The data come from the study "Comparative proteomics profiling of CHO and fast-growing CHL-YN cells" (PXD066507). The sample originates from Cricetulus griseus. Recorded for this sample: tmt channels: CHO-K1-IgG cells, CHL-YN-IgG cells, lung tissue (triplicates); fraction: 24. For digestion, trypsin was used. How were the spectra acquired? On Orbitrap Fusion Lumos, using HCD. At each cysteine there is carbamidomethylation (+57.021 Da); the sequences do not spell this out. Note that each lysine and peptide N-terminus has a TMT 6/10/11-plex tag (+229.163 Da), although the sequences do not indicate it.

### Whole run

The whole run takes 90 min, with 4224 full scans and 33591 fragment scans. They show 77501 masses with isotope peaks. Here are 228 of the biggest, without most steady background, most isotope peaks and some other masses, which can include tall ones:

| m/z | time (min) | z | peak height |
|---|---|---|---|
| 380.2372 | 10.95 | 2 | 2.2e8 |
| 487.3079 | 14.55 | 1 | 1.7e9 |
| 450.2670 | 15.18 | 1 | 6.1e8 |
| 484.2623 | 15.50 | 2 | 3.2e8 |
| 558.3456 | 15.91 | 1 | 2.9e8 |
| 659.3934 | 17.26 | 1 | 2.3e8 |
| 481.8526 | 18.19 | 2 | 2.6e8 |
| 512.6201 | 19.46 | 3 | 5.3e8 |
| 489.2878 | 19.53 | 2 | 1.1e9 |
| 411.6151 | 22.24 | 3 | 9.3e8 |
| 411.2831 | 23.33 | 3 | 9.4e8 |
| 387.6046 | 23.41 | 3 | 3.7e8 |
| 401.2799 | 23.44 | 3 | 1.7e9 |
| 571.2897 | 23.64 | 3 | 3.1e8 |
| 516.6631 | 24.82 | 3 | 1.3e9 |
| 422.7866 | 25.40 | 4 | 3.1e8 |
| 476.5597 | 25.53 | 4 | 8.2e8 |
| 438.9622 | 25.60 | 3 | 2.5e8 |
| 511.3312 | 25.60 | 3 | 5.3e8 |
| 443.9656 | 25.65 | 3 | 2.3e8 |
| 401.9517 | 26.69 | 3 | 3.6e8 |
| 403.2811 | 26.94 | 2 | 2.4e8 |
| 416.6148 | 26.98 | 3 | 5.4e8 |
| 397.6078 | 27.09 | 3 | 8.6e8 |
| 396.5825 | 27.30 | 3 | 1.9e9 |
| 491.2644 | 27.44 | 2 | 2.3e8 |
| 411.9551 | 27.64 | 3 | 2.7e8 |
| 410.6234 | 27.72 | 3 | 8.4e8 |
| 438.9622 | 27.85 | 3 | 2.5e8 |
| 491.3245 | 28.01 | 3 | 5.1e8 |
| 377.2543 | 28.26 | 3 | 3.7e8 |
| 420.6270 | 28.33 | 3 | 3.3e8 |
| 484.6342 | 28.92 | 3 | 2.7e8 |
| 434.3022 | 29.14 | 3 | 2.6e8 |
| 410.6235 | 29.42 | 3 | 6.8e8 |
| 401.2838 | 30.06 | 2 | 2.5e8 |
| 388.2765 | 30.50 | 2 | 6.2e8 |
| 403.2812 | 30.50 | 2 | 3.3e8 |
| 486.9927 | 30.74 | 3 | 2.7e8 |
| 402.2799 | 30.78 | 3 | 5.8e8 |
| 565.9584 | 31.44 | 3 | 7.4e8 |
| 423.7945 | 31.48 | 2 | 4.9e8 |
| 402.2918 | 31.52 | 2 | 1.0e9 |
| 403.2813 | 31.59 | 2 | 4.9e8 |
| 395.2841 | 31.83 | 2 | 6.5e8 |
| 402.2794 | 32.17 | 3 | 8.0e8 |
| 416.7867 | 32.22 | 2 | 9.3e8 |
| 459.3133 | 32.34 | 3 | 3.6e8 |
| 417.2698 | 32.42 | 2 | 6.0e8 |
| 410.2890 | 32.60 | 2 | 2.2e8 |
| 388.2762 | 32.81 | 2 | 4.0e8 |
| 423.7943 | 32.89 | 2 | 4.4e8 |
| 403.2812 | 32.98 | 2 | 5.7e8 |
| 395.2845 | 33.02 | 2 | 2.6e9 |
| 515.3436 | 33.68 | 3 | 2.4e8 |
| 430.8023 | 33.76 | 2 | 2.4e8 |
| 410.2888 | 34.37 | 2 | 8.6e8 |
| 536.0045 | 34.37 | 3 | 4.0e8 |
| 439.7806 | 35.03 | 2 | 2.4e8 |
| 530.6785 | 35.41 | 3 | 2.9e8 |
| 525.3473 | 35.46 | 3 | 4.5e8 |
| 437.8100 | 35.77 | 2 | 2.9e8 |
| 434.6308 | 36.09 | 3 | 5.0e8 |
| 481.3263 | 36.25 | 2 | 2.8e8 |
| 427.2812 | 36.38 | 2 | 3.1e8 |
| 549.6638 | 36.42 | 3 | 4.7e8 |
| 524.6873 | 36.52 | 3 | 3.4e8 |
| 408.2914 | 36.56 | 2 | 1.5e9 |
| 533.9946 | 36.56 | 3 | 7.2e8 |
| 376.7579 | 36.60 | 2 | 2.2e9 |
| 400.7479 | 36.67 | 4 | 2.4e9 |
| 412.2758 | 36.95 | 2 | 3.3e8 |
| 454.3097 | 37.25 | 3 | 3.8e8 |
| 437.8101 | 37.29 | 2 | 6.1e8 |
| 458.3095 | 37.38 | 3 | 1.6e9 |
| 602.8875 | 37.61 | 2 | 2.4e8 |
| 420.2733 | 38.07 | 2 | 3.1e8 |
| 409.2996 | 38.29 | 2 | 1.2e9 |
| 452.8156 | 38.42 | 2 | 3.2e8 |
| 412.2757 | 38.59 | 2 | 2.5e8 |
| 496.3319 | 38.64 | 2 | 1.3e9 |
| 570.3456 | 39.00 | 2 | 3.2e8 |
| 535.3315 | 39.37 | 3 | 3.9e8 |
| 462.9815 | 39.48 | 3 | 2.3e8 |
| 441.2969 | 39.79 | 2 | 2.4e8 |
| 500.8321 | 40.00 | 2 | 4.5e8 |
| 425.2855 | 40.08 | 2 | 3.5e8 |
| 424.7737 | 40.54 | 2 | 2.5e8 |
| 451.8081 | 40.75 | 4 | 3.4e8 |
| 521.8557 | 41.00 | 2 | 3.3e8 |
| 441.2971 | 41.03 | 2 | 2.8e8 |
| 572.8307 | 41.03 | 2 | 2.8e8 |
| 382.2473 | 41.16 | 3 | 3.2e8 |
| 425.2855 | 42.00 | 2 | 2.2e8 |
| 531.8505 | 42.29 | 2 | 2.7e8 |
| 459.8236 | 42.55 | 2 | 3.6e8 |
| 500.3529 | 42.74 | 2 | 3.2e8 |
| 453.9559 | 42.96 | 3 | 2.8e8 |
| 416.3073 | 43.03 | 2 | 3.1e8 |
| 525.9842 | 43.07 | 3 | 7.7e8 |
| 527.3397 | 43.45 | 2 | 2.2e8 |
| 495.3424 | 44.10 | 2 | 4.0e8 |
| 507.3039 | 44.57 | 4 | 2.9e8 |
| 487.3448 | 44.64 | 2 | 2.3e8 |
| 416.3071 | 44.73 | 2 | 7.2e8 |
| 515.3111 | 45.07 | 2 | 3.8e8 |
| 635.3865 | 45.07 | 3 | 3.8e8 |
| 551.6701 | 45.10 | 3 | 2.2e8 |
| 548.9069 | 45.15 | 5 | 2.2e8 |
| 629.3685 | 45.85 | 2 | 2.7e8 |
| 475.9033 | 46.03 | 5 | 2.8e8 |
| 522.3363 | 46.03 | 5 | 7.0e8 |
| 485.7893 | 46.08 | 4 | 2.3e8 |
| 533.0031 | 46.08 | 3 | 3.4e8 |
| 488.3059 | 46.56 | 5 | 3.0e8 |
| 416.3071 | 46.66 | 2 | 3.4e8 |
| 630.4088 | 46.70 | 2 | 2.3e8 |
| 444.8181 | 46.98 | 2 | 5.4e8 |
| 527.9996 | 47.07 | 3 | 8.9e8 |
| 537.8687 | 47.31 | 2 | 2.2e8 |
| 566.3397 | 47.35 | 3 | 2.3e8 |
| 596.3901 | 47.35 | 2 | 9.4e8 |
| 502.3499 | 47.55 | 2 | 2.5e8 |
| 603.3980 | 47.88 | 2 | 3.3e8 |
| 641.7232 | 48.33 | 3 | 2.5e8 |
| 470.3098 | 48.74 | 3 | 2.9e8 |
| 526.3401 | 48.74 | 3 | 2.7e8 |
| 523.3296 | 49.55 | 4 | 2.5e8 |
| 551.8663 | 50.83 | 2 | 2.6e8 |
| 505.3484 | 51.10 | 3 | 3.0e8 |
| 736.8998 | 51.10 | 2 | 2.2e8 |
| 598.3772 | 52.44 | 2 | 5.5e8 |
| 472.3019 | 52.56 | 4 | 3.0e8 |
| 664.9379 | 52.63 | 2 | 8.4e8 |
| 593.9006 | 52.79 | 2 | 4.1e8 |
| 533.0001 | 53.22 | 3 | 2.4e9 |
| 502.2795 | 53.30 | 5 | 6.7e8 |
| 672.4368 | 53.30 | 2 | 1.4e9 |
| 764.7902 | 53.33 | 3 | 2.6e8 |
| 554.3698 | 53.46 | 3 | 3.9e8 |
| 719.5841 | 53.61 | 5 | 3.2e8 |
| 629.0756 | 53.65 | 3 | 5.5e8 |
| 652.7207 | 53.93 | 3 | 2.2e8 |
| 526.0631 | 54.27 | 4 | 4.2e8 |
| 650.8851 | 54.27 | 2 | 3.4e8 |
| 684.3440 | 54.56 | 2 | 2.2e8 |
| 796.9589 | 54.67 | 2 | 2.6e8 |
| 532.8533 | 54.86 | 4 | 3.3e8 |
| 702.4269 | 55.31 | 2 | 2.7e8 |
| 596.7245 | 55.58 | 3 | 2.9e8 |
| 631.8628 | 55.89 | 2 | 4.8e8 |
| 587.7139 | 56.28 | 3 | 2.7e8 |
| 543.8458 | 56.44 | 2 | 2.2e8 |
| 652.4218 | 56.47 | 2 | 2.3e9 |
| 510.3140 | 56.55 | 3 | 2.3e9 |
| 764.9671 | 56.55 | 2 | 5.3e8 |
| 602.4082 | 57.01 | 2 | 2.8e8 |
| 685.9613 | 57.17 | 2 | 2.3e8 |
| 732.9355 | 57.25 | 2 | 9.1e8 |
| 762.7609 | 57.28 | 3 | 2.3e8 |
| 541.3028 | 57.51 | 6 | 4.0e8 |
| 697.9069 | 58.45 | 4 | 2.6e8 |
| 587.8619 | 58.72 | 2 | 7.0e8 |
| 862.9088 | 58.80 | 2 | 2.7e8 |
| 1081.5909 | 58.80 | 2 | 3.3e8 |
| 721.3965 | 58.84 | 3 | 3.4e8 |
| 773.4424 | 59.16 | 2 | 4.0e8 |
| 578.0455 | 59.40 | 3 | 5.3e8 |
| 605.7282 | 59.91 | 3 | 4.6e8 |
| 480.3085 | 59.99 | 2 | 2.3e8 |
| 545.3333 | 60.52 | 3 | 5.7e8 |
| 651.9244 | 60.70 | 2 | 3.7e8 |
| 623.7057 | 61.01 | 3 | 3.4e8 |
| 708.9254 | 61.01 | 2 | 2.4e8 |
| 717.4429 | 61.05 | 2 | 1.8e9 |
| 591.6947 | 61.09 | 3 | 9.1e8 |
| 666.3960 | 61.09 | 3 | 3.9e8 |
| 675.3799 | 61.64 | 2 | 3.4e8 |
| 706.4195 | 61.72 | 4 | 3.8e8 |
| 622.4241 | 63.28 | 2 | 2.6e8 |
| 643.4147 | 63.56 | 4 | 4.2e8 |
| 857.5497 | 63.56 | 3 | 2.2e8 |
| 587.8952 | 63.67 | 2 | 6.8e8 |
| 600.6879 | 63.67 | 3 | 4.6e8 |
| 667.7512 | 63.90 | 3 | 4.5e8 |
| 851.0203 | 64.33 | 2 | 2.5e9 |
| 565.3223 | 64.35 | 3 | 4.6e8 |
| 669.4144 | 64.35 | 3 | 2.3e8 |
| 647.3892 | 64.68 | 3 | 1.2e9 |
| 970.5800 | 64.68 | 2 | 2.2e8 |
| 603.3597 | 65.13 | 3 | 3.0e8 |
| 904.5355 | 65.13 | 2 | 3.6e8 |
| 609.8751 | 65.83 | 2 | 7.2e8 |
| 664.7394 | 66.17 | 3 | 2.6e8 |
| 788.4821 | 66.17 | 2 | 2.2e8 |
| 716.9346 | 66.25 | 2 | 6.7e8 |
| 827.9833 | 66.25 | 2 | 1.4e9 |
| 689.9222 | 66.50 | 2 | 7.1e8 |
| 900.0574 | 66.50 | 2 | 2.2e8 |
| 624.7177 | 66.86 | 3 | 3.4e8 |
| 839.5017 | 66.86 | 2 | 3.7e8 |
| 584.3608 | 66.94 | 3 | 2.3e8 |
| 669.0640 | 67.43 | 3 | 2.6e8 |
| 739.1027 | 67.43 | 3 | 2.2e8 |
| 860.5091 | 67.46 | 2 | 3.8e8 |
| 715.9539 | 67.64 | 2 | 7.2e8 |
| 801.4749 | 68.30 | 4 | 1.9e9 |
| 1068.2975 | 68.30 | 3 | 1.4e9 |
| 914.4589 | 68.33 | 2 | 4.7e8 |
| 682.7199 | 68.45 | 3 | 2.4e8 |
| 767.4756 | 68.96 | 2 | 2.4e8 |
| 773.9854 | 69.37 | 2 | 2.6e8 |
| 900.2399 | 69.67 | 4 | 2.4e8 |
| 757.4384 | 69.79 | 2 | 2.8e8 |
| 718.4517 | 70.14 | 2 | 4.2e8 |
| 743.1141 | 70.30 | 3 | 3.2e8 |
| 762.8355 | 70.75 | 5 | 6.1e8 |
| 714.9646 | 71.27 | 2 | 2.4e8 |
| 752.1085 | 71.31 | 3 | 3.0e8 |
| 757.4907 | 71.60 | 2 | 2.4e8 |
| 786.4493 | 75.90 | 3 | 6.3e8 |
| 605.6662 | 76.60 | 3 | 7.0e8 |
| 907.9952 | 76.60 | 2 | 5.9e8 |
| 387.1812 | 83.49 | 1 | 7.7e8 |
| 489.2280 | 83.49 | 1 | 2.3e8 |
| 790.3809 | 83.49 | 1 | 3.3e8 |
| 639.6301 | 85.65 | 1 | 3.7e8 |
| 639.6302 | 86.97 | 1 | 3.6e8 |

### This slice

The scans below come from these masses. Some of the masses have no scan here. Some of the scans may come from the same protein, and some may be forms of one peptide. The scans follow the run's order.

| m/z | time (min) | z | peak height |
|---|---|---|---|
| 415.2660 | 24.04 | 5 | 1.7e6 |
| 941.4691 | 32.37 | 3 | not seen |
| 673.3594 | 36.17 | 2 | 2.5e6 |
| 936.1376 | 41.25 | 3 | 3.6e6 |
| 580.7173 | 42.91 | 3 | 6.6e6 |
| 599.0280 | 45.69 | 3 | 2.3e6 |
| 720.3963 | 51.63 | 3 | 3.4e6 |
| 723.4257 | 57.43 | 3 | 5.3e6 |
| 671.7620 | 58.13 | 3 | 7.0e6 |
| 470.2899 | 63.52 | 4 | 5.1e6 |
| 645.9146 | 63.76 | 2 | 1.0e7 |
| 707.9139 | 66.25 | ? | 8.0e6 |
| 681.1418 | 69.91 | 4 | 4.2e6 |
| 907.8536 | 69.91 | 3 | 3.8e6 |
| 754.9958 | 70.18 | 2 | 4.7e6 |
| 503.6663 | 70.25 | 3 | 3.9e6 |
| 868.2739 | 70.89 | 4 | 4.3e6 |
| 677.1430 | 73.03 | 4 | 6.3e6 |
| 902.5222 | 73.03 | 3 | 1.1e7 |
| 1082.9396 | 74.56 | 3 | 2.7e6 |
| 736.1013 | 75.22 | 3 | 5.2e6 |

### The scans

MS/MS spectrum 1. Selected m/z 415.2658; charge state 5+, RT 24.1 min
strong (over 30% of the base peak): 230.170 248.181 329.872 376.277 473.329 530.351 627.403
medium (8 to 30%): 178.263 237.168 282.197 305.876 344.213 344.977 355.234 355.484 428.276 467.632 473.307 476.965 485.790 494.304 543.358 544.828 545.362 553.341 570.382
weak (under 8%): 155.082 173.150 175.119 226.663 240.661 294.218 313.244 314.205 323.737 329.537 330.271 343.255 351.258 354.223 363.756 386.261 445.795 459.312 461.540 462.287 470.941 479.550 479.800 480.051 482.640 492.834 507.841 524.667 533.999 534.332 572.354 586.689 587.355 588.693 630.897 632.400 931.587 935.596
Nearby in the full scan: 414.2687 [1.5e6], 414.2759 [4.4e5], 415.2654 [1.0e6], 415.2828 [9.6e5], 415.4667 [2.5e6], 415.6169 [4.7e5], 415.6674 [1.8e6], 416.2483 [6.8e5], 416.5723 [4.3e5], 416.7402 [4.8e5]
Candidates: {"KREDTKPGPK": "99%"}
Peak identities: y1 +K (376.277); y2 +P (473.329); y2(2+) (237.168); y3 +G (530.351); y4 +P (627.403); y4(2+) (314.205); y5(2+) +K (492.834); y6(2+) +T (543.358); b1(2+) +K (294.218); b4(2+) +RED (494.304); b4(3+) (329.872); b5(2+) +T (544.828); b6(3+) +K (482.640); b8(3+) +PG (533.999); b2-NH3(2+) (363.756); b3-NH3(2+) (428.276); b4-NH3(2+) (485.790); internal-PG (155.082); internal-TK (459.312); intact tag (230.170); b8(3+)+i (534.332)

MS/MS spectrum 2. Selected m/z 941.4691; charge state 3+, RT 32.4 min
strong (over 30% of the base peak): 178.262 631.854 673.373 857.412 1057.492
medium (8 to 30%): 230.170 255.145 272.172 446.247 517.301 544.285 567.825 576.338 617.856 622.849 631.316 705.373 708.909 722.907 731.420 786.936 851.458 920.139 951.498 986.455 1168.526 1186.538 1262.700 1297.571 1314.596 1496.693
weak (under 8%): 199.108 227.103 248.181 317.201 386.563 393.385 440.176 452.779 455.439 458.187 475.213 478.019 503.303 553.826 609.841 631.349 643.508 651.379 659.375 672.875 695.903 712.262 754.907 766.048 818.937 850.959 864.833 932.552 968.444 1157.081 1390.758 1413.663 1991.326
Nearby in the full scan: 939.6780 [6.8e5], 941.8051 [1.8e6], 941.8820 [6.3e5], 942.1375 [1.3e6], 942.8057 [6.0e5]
Candidates: {"SEKETTQM(ox)VQEAEPESGSQPR": "99%"}
Peak identities: y2 +PR (272.172); y5 +GSQ (544.285); y6 +S (631.316); y8 +PE (857.412); y9 +E (986.455); y10 +A (1057.492); y11 +E (1186.538); y12 +Q (1314.596); y13 +V (1413.663); b1 +S (317.201); b2 +E (446.247); b4 +KE (932.552); b5(2+) +T (517.301); b6(2+) +T (567.825); b7 +Q (1262.700); b7(2+) (631.854); b8(2+) +M(ox) (705.373); b9(2+) +V (754.907); b10(2+) +Q (818.937); y2-NH3 (255.145); y9-H2O (968.444); y11-H2O (1168.526); y12-NH3 (1297.571); y14-CH4SO (1496.693); b7-H2O(2+) (622.849); p-CH4SO(3+) (920.139); internal-EP-CO (199.108); internal-EP (227.103); internal-QEAE (458.187); intact tag (230.170)

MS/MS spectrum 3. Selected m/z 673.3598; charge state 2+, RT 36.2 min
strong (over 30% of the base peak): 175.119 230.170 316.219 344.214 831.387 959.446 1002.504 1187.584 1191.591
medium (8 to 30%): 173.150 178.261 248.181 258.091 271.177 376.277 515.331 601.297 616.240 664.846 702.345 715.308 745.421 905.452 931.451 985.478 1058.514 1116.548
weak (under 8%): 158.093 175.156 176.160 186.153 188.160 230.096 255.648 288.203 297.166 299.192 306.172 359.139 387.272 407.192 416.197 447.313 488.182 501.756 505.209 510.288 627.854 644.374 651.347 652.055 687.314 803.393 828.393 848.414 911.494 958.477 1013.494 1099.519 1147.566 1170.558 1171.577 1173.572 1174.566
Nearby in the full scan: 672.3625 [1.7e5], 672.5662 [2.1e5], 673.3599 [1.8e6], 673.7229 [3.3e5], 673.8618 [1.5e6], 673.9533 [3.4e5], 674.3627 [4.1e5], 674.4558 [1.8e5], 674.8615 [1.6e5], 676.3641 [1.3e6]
Candidates: {"NPCTEQVLR": "99%"}
Peak identities: y1 +R (175.119); y2 +L (288.203); y3 +V (387.272); y4 +Q (515.331); y5 +E (644.374); y6 +T (745.421); y7 +C (905.452); y8 +P (1002.504); y8(2+) (501.756); b1 +N (344.214); b3 +PC (601.297); b4 +T (702.345); b5 +E (831.387); b6 +Q (959.446); b7 +V (1058.514); y1-NH3 (158.093); y2-NH3 (271.177); y8-NH3 (985.478); a1 (316.219); a5 (803.393); a6 (931.451); p-NH3(2+) (664.846); internal-PC-CO (230.096); internal-PC (258.091); internal-PCT (359.139); internal-PCTE (488.182); internal-PCTEQ (616.240); internal-PCTEQV (715.308); intact tag (230.170)

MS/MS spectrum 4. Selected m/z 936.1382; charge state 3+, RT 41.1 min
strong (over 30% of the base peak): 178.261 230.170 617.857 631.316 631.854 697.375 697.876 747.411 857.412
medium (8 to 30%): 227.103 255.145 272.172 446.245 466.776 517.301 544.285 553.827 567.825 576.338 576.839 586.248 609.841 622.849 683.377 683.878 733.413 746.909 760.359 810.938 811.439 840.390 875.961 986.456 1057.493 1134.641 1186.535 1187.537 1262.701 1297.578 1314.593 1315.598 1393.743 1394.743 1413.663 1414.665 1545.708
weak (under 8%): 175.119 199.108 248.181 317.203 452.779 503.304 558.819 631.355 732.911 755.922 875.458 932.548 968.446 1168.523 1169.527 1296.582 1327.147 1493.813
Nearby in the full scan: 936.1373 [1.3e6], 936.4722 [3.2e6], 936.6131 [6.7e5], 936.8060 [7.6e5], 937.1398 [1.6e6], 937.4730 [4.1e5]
Against scan 2, this peptide measures about 15.99 Da lighter. Recurring here: that scan's y5, y6, y8, y9, y10, y11, y12 and y13. Shifted by that mass, divided by the ion's charge: that scan's b8(2+) to 697.375, b9(2+) to 746.909, b10(2+) to 810.938.
Candidates: {"SEKETTQMVQEAEPESGSQPR": "99%"}
Peak identities: y1 +R (175.119); y2 +P (272.172); y5 +GSQ (544.285); y6 +S (631.316); y7 +E (760.359); y8 +P (857.412); y9 +E (986.456); y10 +A (1057.493); y11 +E (1186.535); y12 +Q (1314.593); y13 +V (1413.663); b1 +S (317.203); b2 +E (446.245); b4 +KE (932.548); b4(2+) (466.776); b5(2+) +T (517.301); b6 +T (1134.641); b6(2+) (567.825); b7 +Q (1262.701); b7(2+) (631.854); b8 +M (1393.743); b8(2+) (697.375); b9(2+) +V (746.909); b10(2+) +Q (810.938); b11(2+) +E (875.458); y2-NH3 (255.145); y8-NH3 (840.390); y9-H2O (968.446); y11-H2O (1168.523); y12-H2O (1296.582); y12-NH3 (1297.578); b6-H2O(2+) (558.819); b7-H2O(2+) (622.849); internal-EP-CO (199.108); internal-EP (227.103); internal-PESGSQ (586.248); intact tag (230.170); b8(2+)+i (697.876); b9(2+)+i (747.411); b10(2+)+i (811.439); b11(2+)+i (875.961); y11-H2O+i (1169.527); y11+i (1187.537); y12+i (1315.598); b8+i (1394.743); y13+i (1414.665)

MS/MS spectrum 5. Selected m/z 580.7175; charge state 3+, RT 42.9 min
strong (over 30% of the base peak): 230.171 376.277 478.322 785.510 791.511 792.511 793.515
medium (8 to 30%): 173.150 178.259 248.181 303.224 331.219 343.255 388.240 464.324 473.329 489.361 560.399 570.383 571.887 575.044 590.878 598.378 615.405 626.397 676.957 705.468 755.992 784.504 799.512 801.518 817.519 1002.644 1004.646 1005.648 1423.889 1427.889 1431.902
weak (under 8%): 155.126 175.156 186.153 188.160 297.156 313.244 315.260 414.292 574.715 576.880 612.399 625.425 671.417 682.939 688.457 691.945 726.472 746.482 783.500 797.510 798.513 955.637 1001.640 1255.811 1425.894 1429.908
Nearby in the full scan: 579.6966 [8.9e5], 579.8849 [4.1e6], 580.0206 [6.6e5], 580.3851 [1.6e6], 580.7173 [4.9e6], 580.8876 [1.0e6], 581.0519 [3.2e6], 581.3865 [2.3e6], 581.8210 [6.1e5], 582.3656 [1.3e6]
Candidates: {"TGPIKPQAIK": "99%"}
Peak identities: y1 +K (376.277); y2 +I (489.361); y3 +A (560.399); y4 +Q (688.457); y5 +P (785.510); y6(2+) +K (571.887); y8(2+) +PI (676.957); y9(2+) +G (705.468); b1 +T (331.219); b2 +G (388.240); b4 +PI (598.378); b5 +K (955.637); b5(2+) (478.322); b7(2+) +PQ (590.878); b8(2+) +A (626.397); b9(2+) +I (682.939); a1 (303.224); a4 (570.383); p-H2O(3+) (574.715); p-NH3(3+) (575.044); internal-PQA (297.156); internal-GPIK (625.425); internal-PIKPQ (793.515); intact tag (230.171)

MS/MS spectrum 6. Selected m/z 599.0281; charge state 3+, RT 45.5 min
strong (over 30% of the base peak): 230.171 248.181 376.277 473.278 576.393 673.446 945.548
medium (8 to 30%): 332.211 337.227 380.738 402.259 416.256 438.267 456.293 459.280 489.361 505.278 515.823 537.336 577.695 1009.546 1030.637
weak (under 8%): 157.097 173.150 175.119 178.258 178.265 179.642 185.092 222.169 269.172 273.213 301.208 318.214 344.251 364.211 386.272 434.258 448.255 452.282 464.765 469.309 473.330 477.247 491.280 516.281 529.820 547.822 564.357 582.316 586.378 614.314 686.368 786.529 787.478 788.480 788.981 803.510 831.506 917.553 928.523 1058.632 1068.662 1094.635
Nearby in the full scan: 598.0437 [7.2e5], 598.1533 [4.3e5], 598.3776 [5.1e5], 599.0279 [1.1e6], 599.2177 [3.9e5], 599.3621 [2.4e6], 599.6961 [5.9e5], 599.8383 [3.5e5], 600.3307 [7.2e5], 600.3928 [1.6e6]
Candidates: {"RM(ox)PPPANLPSLK": "99%"}
Peak identities: y1 +K (376.277); y2 +L (489.361); y3 +S (576.393); y4 +P (673.446); y4(2+) (337.227); y5 +L (786.529); y8 +PAN (1068.662); b1 +R (386.272); b4(2+) +M(ox)PP (364.211); b6(2+) +PA (448.255); b7 +N (1009.546); b7(2+) (505.278); b2-CH4SO (469.309); b2-NH3 (516.281); b6-CH4SO (831.506); b7-CH4SO (945.548); b8-CH4SO (1058.632); p-CH4SO(3+) (577.695); internal-PPPAN (477.247); intact tag (230.171)

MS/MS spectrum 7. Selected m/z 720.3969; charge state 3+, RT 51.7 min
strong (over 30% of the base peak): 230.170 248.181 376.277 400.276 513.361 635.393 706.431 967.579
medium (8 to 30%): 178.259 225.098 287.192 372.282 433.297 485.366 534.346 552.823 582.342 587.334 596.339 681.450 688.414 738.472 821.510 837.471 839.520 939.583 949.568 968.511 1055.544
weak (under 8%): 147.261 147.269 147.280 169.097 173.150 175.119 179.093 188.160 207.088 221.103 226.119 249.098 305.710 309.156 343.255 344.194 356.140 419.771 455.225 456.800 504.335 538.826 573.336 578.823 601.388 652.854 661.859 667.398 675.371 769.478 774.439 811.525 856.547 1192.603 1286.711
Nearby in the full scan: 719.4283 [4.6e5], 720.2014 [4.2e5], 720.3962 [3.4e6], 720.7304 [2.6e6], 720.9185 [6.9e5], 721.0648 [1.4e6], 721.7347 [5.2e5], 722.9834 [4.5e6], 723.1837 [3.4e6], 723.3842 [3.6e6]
Candidates: {"GLIPAGTQHSMMATTGK": "99%"}
Peak identities: y1 +K (376.277); y2 +G (433.297); y3 +T (534.346); y4 +T (635.393); y5 +A (706.431); y6 +M (837.471); y7 +M (968.511); y8 +S (1055.544); y9 +H (1192.603); b1 +G (287.192); b2 +L (400.276); b3 +I (513.361); b5 +PA (681.450); b6 +G (738.472); b7 +T (839.520); b8 +Q (967.579); b9(2+) +H (552.823); b10(2+) +S (596.339); b11(2+) +M (661.859); y5-H2O (688.414); b7-H2O (821.510); b8-H2O (949.568); b10-H2O(2+) (587.334); b11-H2O(2+) (652.854); a2 (372.282); a3 (485.366); a7 (811.525); a8 (939.583); internal-PA (169.097); internal-HS-H2O (207.088); internal-HS (225.098); internal-PAG (226.119); internal-HSM (356.140); internal-PAGTQ (455.225); intact tag (230.170)

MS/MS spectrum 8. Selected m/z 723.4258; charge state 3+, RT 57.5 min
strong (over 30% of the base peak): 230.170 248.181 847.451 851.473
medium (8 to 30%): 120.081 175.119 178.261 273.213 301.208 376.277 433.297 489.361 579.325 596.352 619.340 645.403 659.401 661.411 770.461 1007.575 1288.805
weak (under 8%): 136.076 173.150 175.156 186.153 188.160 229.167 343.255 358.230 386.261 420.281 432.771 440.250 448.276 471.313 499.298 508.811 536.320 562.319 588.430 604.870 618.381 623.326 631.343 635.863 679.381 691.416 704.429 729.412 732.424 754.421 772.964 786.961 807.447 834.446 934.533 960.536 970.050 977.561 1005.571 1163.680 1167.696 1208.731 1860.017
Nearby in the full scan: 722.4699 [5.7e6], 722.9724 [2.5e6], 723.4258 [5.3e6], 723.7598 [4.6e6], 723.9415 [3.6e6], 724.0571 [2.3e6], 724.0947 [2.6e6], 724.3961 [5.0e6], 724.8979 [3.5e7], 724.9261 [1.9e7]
Candidates: {"AFGGGIDIKPGTPPIGGR": "99%"}
Peak identities: y1 +R (175.119); y5 (499.298); y6 +P (596.352); y8 +GT (754.421); y9 +P (851.473); y10 +K (1208.731); y10(2+) (604.870); y11(2+) +I (661.411); y17(2+) (934.533); b1 +A (301.208); b2 +F (448.276); b4 +GG (562.319); b5 +G (619.340); b6 +I (732.424); b7 +D (847.451); b8 +I (960.536); b9(2+) +K (659.401); b12(2+) +PGT (786.961); y6-NH3 (579.325); y9-NH3 (834.446); a1 (273.213); a2 (420.281); a6 (704.429); immonium F (120.081); intact tag (230.170)

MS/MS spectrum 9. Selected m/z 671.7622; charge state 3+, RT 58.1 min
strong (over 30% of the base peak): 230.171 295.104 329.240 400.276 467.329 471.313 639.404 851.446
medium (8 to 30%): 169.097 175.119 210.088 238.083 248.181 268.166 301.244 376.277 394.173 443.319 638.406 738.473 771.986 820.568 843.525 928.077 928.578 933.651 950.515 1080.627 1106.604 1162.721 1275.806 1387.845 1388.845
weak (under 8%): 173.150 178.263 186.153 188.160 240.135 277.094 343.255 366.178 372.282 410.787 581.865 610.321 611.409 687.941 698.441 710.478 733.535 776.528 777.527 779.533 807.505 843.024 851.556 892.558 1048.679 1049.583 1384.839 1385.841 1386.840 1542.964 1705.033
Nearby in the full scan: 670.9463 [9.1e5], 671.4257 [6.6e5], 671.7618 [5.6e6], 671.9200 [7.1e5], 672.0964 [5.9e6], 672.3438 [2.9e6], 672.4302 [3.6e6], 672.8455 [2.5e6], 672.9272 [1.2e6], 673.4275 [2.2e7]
Candidates: {"VAAPAVLNDISKK": "99%"}
Peak identities: y1 +K (376.277); y2 +K (733.535); y3 +S (820.568); y3(2+) (410.787); y4 +I (933.651); y4(2+) (467.329); y5 +D (1048.679); y6 +N (1162.721); y6(2+) (581.865); y7 +L (1275.806); y7(2+) (638.406); y8(2+) +V (687.941); y10 +PA (1542.964); y10(2+) (771.986); y11(2+) +A (807.505); y12(2+) +A (843.024); b1 +V (329.240); b2 +A (400.276); b3 +A (471.313); b5 +PA (639.404); b6 +V (738.473); b7 +L (851.556); b9 +ND (1080.627); a1 (301.244); a2 (372.282); a3 (443.319); a5 (611.409); a6 (710.478); internal-AP (169.097); internal-AAP (240.135); internal-PAV (268.166); internal-PAVLND (610.321); intact tag (230.171); y12(2+)+i (843.525)

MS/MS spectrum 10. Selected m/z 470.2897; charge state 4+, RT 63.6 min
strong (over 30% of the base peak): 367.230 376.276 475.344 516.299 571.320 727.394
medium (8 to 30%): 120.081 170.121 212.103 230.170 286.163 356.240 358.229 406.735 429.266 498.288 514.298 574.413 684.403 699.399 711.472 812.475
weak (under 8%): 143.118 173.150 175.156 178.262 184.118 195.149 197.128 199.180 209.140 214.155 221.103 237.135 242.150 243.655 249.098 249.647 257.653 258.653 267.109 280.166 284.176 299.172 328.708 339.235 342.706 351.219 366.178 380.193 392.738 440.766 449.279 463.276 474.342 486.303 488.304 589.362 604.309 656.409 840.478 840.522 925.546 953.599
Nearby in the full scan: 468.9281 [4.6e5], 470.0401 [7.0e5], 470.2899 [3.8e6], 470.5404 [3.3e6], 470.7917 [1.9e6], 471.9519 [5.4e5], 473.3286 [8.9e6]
Candidates: {"HFGLQILEHVVK": "99%"}
Peak identities: y1 +K (376.276); y2 +V (475.344); y3 +V (574.413); y4 +H (711.472); y4(2+) (356.240); y5 +E (840.522); y6 +L (953.599); b1 +H (367.230); b1(2+) (184.118); b2 +F (514.298); b2(2+) (257.653); b3 +G (571.320); b3(2+) (286.163); b4 +L (684.403); b4(2+) (342.706); b5(2+) +Q (406.735); b6 +I (925.546); b6(2+) (463.276); y8-NH3(2+) (589.362); a1 (339.235); a2 (486.303); a4 (656.409); internal-HV-CO (209.140); internal-LQ-CO (214.155); internal-HV (237.135); internal-LQ (242.150); internal-EH-H2O (249.098); internal-EH (267.109); internal-GLQ (299.172); internal-EHV (366.178); internal-LEH (380.193); immonium F (120.081); intact tag (230.170)

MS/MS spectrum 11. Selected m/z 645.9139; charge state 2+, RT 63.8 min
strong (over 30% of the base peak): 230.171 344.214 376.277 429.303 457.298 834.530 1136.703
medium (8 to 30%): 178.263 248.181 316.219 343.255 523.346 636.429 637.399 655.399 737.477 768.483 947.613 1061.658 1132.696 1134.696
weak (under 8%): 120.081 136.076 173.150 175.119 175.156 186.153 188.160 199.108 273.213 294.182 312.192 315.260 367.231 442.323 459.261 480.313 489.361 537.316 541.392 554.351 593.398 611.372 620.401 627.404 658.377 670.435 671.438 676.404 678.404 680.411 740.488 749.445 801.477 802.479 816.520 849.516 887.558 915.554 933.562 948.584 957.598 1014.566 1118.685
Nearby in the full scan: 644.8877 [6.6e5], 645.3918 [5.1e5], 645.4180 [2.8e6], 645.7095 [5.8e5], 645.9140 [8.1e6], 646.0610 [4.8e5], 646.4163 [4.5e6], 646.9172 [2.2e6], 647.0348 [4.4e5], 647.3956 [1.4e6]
Candidates: {"NLPTLFK": "99%"}
Peak identities: y1 +K (376.277); y2 +F (523.346); y3 +L (636.429); y4 +T (737.477); y5 +P (834.530); y6 +L (947.613); b1 +N (344.214); b2 +L (457.298); b3 +P (554.351); b4 +T (655.399); b5 +L (768.483); b6 +F (915.554); y5-H2O (816.520); a1 (316.219); a2 (429.303); a4 (627.404); a5 (740.488); a6 (887.558); p-NH3(2+) (637.399); internal-PT (199.108); internal-LPT-H2O (294.182); internal-LPT (312.192); internal-PTLF (459.261); immonium F (120.081); intact tag (230.171)

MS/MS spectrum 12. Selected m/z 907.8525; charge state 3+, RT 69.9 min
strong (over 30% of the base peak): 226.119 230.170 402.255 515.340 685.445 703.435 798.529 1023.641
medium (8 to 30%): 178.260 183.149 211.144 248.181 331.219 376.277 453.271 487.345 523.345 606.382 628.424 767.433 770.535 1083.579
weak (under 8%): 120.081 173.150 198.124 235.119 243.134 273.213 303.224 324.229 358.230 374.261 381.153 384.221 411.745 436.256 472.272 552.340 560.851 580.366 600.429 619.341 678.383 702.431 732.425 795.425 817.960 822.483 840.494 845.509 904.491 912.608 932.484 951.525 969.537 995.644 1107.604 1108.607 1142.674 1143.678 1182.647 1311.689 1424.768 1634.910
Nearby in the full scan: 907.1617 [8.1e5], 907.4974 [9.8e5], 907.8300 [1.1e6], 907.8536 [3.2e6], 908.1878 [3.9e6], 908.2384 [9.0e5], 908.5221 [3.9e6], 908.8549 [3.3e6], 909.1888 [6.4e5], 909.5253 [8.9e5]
Candidates: {"TAILGLPQPLLEVNEHPM(ox)FK": "99%"}
Peak identities: y1 +K (376.277); y2 +F (523.345); y4 +PM(ox) (767.433); y4(2+) (384.221); y5 +H (904.491); b1 +T (331.219); b2 +A (402.255); b3 +I (515.340); b4 +L (628.424); b5 +G (685.445); b6 +L (798.529); b8 +PQ (1023.641); y3-CH4SO (606.382); y4-CH4SO (703.435); y5-CH4SO (840.494); y6-CH4SO (969.537); y7-CH4SO (1083.579); y8-CH4SO (1182.647); y9-CH4SO (1311.689); y10-CH4SO (1424.768); y12-CH4SO (1634.910); a1 (303.224); a2 (374.261); a3 (487.345); a4 (600.429); a6 (770.535); a8 (995.644); internal-LP-CO (183.149); internal-PQ-CO (198.124); internal-LP (211.144); internal-PQ (226.119); internal-HP (235.119); internal-LE (243.134); internal-PLL (324.229); internal-NEH (381.153); internal-LPQP (436.256); internal-PLLE (453.271); internal-PLLEV (552.340); internal-PQPLLE (678.383); immonium F (120.081); intact tag (230.170)
Likely interfering peptide: QNFLLFDMTTHPLTNNNIK, charge 3, m/z 907.16; its peaks: b2 (472.272); b3 (619.341); b4 (732.425); b5 (845.509); b7 (1107.604); y8 (1142.674)

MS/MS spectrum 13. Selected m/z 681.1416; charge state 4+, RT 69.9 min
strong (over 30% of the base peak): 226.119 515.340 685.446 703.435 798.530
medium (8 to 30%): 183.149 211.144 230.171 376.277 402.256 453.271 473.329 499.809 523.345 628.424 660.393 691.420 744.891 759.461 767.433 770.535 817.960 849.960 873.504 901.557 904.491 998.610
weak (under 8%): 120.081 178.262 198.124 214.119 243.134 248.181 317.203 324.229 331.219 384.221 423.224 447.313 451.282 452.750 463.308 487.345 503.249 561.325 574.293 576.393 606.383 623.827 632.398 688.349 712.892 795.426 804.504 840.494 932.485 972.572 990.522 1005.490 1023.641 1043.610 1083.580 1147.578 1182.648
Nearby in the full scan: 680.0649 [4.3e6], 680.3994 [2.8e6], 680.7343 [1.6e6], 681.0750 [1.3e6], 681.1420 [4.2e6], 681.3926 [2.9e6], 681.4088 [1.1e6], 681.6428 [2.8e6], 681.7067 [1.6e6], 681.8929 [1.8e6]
The same neutral mass as scan 12, in a different charge state and at about the same time. Shared peaks include scan 12's b5, b6, b8, y1, y2, y4, y4(2+) and y5.
Candidates: {"TAILGLPQPLLEVNEHPM(ox)FK": "99%"}
Peak identities: y1 +K (376.277); y2 +F (523.345); y4 +PM(ox) (767.433); y4(2+) (384.221); y5 +H (904.491); y5(2+) (452.750); y7 +NE (1147.578); y7(2+) (574.293); y8(2+) +V (623.827); y9(2+) +E (688.349); y10(2+) +L (744.891); y12(2+) +PL (849.960); b1 +T (331.219); b2 +A (402.256); b3 +I (515.340); b4 +L (628.424); b5 +G (685.446); b6 +L (798.530); b8 +PQ (1023.641); y3-CH4SO (606.383); y4-CH4SO (703.435); y5-CH4SO (840.494); y7-CH4SO (1083.580); y8-CH4SO (1182.648); y10-CH4SO(2+) (712.892); y12-CH4SO(2+) (817.960); a3 (487.345); a6 (770.535); internal-LP-CO (183.149); internal-PQ-CO (198.124); internal-LP (211.144); internal-VN (214.119); internal-PQ (226.119); internal-LE (243.134); internal-PLL (324.229); internal-PLLE (453.271); immonium F (120.081); intact tag (230.171)

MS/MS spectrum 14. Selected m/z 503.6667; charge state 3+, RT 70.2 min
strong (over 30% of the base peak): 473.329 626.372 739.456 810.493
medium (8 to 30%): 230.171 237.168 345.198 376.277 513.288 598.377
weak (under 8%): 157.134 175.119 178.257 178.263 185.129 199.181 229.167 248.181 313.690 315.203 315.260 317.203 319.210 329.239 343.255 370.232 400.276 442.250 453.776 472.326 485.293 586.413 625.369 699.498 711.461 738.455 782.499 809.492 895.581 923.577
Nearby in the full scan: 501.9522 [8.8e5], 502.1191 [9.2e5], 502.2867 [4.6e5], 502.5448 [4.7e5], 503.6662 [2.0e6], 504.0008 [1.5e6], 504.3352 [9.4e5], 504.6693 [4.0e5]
Candidates: {"DPALLAIIPK": "99%"}
Peak identities: y1 +K (376.277); y2 +P (473.329); y2(2+) (237.168); y3 +I (586.413); y4 +I (699.498); b1 +D (345.198); b2 +P (442.250); b3 +A (513.288); b4 +L (626.372); b5 +L (739.456); b6 +A (810.493); b7 +I (923.577); a1 (317.203); a3 (485.293); a4 (598.377); a5 (711.461); a6 (782.499); a7 (895.581); internal-AL-CO (157.134); internal-AL (185.129); intact tag (230.171)

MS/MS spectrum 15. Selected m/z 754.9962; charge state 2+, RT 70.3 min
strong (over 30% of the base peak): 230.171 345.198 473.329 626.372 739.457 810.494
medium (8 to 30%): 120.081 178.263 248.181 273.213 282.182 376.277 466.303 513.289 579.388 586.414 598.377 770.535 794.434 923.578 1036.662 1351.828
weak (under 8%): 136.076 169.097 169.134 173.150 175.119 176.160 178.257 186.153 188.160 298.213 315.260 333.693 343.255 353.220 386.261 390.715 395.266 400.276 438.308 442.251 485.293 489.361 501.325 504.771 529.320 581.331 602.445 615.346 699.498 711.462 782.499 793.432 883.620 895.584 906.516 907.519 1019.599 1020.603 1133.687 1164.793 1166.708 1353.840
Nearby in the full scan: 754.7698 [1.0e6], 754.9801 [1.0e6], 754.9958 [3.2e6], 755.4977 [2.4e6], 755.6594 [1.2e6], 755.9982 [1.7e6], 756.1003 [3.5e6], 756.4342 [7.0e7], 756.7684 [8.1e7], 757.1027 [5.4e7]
Same neutral mass as scan 14, at another charge and at about the same time. The peaks in common include scan 14's b4, b5, b6, b7, y1, y2, y3 and y4.
Candidates: {"DPALLAIIPK": "99%"}
Peak identities: y1 +K (376.277); y2 +P (473.329); y3 +I (586.414); y4 +I (699.498); y5 +A (770.535); y6 +L (883.620); y9 +PAL (1164.793); b1 +D (345.198); b2 +P (442.251); b3 +A (513.289); b4 +L (626.372); b5 +L (739.457); b6 +A (810.494); b7 +I (923.578); b8 +I (1036.662); a3 (485.293); a4 (598.377); a5 (711.462); a6 (782.499); a7 (895.584); internal-PA (169.097); internal-PAL (282.182); internal-ALL (298.213); internal-PALL (395.266); internal-PALLA (466.303); internal-PALLAI (579.388); intact tag (230.171)
Likely interfering peptide: LGTYELLLK, charge 2, m/z 754.48; its peaks: b2 (400.276); y2 (489.361); b3 (501.325); y3 (602.445); b5 (793.432); b6 (906.516); b7 (1019.599)

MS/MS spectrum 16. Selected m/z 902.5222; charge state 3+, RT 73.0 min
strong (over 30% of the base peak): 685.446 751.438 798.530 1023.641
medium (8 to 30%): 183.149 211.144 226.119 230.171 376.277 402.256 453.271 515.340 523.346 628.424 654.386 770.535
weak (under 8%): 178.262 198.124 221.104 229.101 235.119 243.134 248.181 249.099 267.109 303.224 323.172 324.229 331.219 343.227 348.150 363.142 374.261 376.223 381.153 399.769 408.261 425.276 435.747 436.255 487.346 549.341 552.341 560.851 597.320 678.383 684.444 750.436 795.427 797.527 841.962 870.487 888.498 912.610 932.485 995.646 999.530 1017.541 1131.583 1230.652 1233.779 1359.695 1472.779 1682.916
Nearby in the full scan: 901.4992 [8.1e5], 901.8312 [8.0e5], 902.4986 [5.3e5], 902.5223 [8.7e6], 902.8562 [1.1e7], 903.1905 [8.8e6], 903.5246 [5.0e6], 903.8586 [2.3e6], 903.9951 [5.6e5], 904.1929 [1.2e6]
Relative to scan 12, this peptide measures about 15.99 Da lighter. Recurring here: that scan's b2, b3, b4, b5, b6, b8, y1 and y2. Shifted by that mass, divided by the ion's charge: that scan's y4 to 751.438, y4(2+) to 376.223, y5 to 888.498.
Candidates: {"TAILGLPQPLLEVNEHPMFK": "99%"}
Peak identities: y1 +K (376.277); y2 +F (523.346); y3 +M (654.386); y4 +P (751.438); y4(2+) (376.223); y5 +H (888.498); y6 +E (1017.541); y7 +N (1131.583); y8 +V (1230.652); y9 +E (1359.695); y10 +L (1472.779); y12 +PL (1682.916); y12(2+) (841.962); b1 +T (331.219); b2 +A (402.256); b3 +I (515.340); b4 +L (628.424); b5 +G (685.446); b6 +L (798.530); b8 +PQ (1023.641); b10 +PL (1233.779); y6-H2O (999.530); a1 (303.224); a2 (374.261); a3 (487.346); a6 (770.535); a8 (995.646); internal-LP-CO (183.149); internal-PQ-CO (198.124); internal-LP (211.144); internal-PQ (226.119); internal-PM (229.101); internal-HP (235.119); internal-LE (243.134); internal-EH-H2O (249.099); internal-EH (267.109); internal-PQP (323.172); internal-PLL (324.229); internal-NEH-H2O (363.142); internal-NEH (381.153); internal-LPQP (436.255); internal-PLLE (453.271); internal-PQPLL (549.341); internal-PLLEV (552.341); internal-PQPLLE (678.383); intact tag (230.171)

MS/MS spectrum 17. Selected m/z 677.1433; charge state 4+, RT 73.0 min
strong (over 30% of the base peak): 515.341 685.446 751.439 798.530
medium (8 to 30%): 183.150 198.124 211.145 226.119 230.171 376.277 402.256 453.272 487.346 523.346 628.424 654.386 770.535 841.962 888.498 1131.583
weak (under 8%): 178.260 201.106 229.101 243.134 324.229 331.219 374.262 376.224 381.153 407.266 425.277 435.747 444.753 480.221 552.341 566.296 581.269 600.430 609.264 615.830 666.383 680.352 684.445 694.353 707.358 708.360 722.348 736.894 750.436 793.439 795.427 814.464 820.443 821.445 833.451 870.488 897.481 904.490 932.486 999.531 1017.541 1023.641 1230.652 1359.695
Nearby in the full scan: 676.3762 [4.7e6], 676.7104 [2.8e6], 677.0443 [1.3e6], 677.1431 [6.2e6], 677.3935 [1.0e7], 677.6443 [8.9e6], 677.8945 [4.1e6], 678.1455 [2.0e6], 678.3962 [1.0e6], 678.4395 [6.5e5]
Same neutral mass as scan 16, in a different charge state and at about the same time. The peaks in common include scan 16's y4, y4(2+), y5, y6, y7, y8, y9 and y12(2+).
Candidates: {"TAILGLPQPLLEVNEHPMFK": "99%"}
Peak identities: y1 +K (376.277); y2 +F (523.346); y3 +M (654.386); y4 +P (751.439); y4(2+) (376.224); y5 +H (888.498); y5(2+) (444.753); y6 +E (1017.541); y7 +N (1131.583); y7(2+) (566.296); y8 +V (1230.652); y8(2+) (615.830); y9 +E (1359.695); y9(2+) (680.352); y10(2+) +L (736.894); y11(2+) +L (793.439); y12(2+) +P (841.962); b1 +T (331.219); b2 +A (402.256); b3 +I (515.341); b4 +L (628.424); b5 +G (685.446); b6 +L (798.530); b8 +PQ (1023.641); y6-H2O (999.531); y12-NH3(2+) (833.451); y13-NH3(2+) (897.481); a2 (374.262); a3 (487.346); a4 (600.430); a6 (770.535); internal-LP-CO (183.150); internal-PQ-CO (198.124); internal-PM-CO (201.106); internal-LP (211.145); internal-PQ (226.119); internal-PM (229.101); internal-LE (243.134); internal-PLL (324.229); internal-NEH (381.153); internal-PLLE (453.272); internal-VNEH (480.221); internal-PLLEV (552.341); internal-PLLEVN (666.383); intact tag (230.171)

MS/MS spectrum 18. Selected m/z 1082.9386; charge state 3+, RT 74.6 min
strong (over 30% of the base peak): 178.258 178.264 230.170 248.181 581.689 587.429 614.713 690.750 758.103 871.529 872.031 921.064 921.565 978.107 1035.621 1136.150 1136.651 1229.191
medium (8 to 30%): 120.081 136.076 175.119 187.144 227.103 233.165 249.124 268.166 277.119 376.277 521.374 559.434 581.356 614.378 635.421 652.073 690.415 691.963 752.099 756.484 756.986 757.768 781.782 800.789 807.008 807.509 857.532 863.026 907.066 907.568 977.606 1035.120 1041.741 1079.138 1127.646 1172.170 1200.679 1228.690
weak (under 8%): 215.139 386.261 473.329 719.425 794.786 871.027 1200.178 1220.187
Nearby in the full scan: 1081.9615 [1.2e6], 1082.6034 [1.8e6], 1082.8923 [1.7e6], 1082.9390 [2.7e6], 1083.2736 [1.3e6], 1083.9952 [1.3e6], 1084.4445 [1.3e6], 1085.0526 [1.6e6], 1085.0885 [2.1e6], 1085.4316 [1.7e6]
Candidates: {"KPKPMLETEVLDSDAGGLATIFEP at M+1": "99%"}
Peak identities: b1 +K (587.429); b3 +PK (1041.741); b3(2+) (521.374); b5(2+) +PM (635.421); b6(2+) +L (691.963); b7(2+) +E (756.484); b8(2+) +T (807.008); b9(2+) +E (871.529); b10(2+) +V (921.064); b11(2+) +L (977.606); b12(2+) +D (1035.120); b14(2+) +SD (1136.150); b16(2+) +AG (1200.178); b17(2+) +G (1228.690); y2-H2O (227.103); b14-NH3(2+) (1127.646); b17-NH3(2+) (1220.187); a1 (559.434); immonium F (120.081); intact tag (230.170); b7(2+)+i (756.986); b8(2+)+i (807.509); b9(2+)+i (872.031); b10(2+)+i (921.565); b11(2+)+i (978.107); b12(2+)+i (1035.621); b14(2+)+i (1136.651); b16(2+)+i (1200.679); b17(2+)+i (1229.191)

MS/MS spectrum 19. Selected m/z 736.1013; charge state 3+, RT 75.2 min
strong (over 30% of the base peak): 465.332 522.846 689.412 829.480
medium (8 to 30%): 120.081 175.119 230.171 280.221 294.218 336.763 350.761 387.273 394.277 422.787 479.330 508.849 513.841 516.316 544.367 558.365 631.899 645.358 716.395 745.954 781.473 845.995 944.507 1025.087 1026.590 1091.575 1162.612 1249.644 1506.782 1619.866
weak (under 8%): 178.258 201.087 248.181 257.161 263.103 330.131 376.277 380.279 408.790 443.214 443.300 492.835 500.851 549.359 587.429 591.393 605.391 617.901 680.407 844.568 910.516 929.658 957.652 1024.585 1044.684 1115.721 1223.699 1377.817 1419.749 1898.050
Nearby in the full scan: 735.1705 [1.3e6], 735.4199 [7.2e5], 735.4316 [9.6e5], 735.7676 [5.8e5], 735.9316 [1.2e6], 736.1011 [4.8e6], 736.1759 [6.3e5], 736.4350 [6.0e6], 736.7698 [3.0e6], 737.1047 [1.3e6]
Candidates: {"KLSGLSAFDIAEELVR": "99%"}
Peak identities: y1 +R (175.119); y3 +LV (387.273); y4 +E (516.316); y5 +E (645.358); y6 +A (716.395); y7 +I (829.480); y8 +D (944.507); y9 +F (1091.575); y10 +A (1162.612); y11 +S (1249.644); y13 +GL (1419.749); y14 +S (1506.782); y15 +L (1619.866); b1 +K (587.429); b1(2+) (294.218); b2(2+) +L (350.761); b3(2+) +S (394.277); b4 +G (844.568); b4(2+) (422.787); b5 +L (957.652); b5(2+) (479.330); b6 +S (1044.684); b6(2+) (522.846); b7 +A (1115.721); b7(2+) (558.365); b8(2+) +F (631.899); b9 +D (1377.817); b9(2+) (689.412); b10(2+) +I (745.954); b11(2+) +A (781.473); b12(2+) +E (845.995); b13(2+) +E (910.516); y2-NH3 (257.161); b6-H2O(2+) (513.841); b7-H2O(2+) (549.359); b9-H2O(2+) (680.407); a5 (929.658); internal-AE (201.087); internal-FD (263.103); internal-AEE (330.131); internal-IAEE (443.214); immonium F (120.081); intact tag (230.171)

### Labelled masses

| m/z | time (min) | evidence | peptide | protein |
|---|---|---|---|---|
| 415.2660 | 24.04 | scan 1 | KREDTKPGPK | Prrc2c |
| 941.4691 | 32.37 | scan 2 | SEKETTQM(ox)VQEAEPESGSQPR | Prrc2c |
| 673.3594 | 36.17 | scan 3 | NPCTEQVLR | Xpo5 |
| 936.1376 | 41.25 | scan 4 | SEKETTQMVQEAEPESGSQPR | Prrc2c |
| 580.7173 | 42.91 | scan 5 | TGPIKPQAIK | Prrc2c |
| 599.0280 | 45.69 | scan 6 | RM(ox)PPPANLPSLK | Prrc2c |
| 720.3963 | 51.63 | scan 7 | GLIPAGTQHSMMATTGK | Prrc2c |
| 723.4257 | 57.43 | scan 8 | AFGGGIDIKPGTPPIGGR | Prrc2c |
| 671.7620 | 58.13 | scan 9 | VAAPAVLNDISKK | Prrc2c |
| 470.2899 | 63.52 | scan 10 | HFGLQILEHVVK | Xpo5 |
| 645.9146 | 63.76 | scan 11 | NLPTLFK | Xpo5 |
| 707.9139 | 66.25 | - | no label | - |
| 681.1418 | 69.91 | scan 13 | TAILGLPQPLLEVNEHPM(ox)FK | Xpo5 |
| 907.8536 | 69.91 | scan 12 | TAILGLPQPLLEVNEHPM(ox)FK | Xpo5 |
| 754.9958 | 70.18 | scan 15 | DPALLAIIPK | Xpo5 |
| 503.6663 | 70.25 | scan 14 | DPALLAIIPK | Xpo5 |
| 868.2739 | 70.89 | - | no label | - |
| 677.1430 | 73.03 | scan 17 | TAILGLPQPLLEVNEHPMFK | Xpo5 |
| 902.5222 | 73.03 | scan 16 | TAILGLPQPLLEVNEHPMFK | Xpo5 |
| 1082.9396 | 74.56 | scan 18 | KPKPMLETEVLDSDAGGLATIFEP at M+1 | Xpo5 |
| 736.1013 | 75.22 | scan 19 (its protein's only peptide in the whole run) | KLSGLSAFDIAEELVR | Mbd3 (rests on one peptide) |

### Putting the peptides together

- Scans 1, 2, 4, 5, 6, 7, 8 and 9: 7 peptides of Protein PRRC2C isoform X2 (Prrc2c, A0A9J7JSD1). These scans cover residues 55-66, 623-643, 1611-1620, 1966-1978, 2613-2629, 2637-2654 and 2855-2864 of its 2870 residues.
- Scans 3, 10, 11, 12, 13, 14, 15, 16, 17 and 18: 6 peptides of Exportin-5 (Xpo5, G3HYU7). These scans cover residues 65-76, 387-396, 763-771, 811-830 and 1174-1204 of its 1204 residues.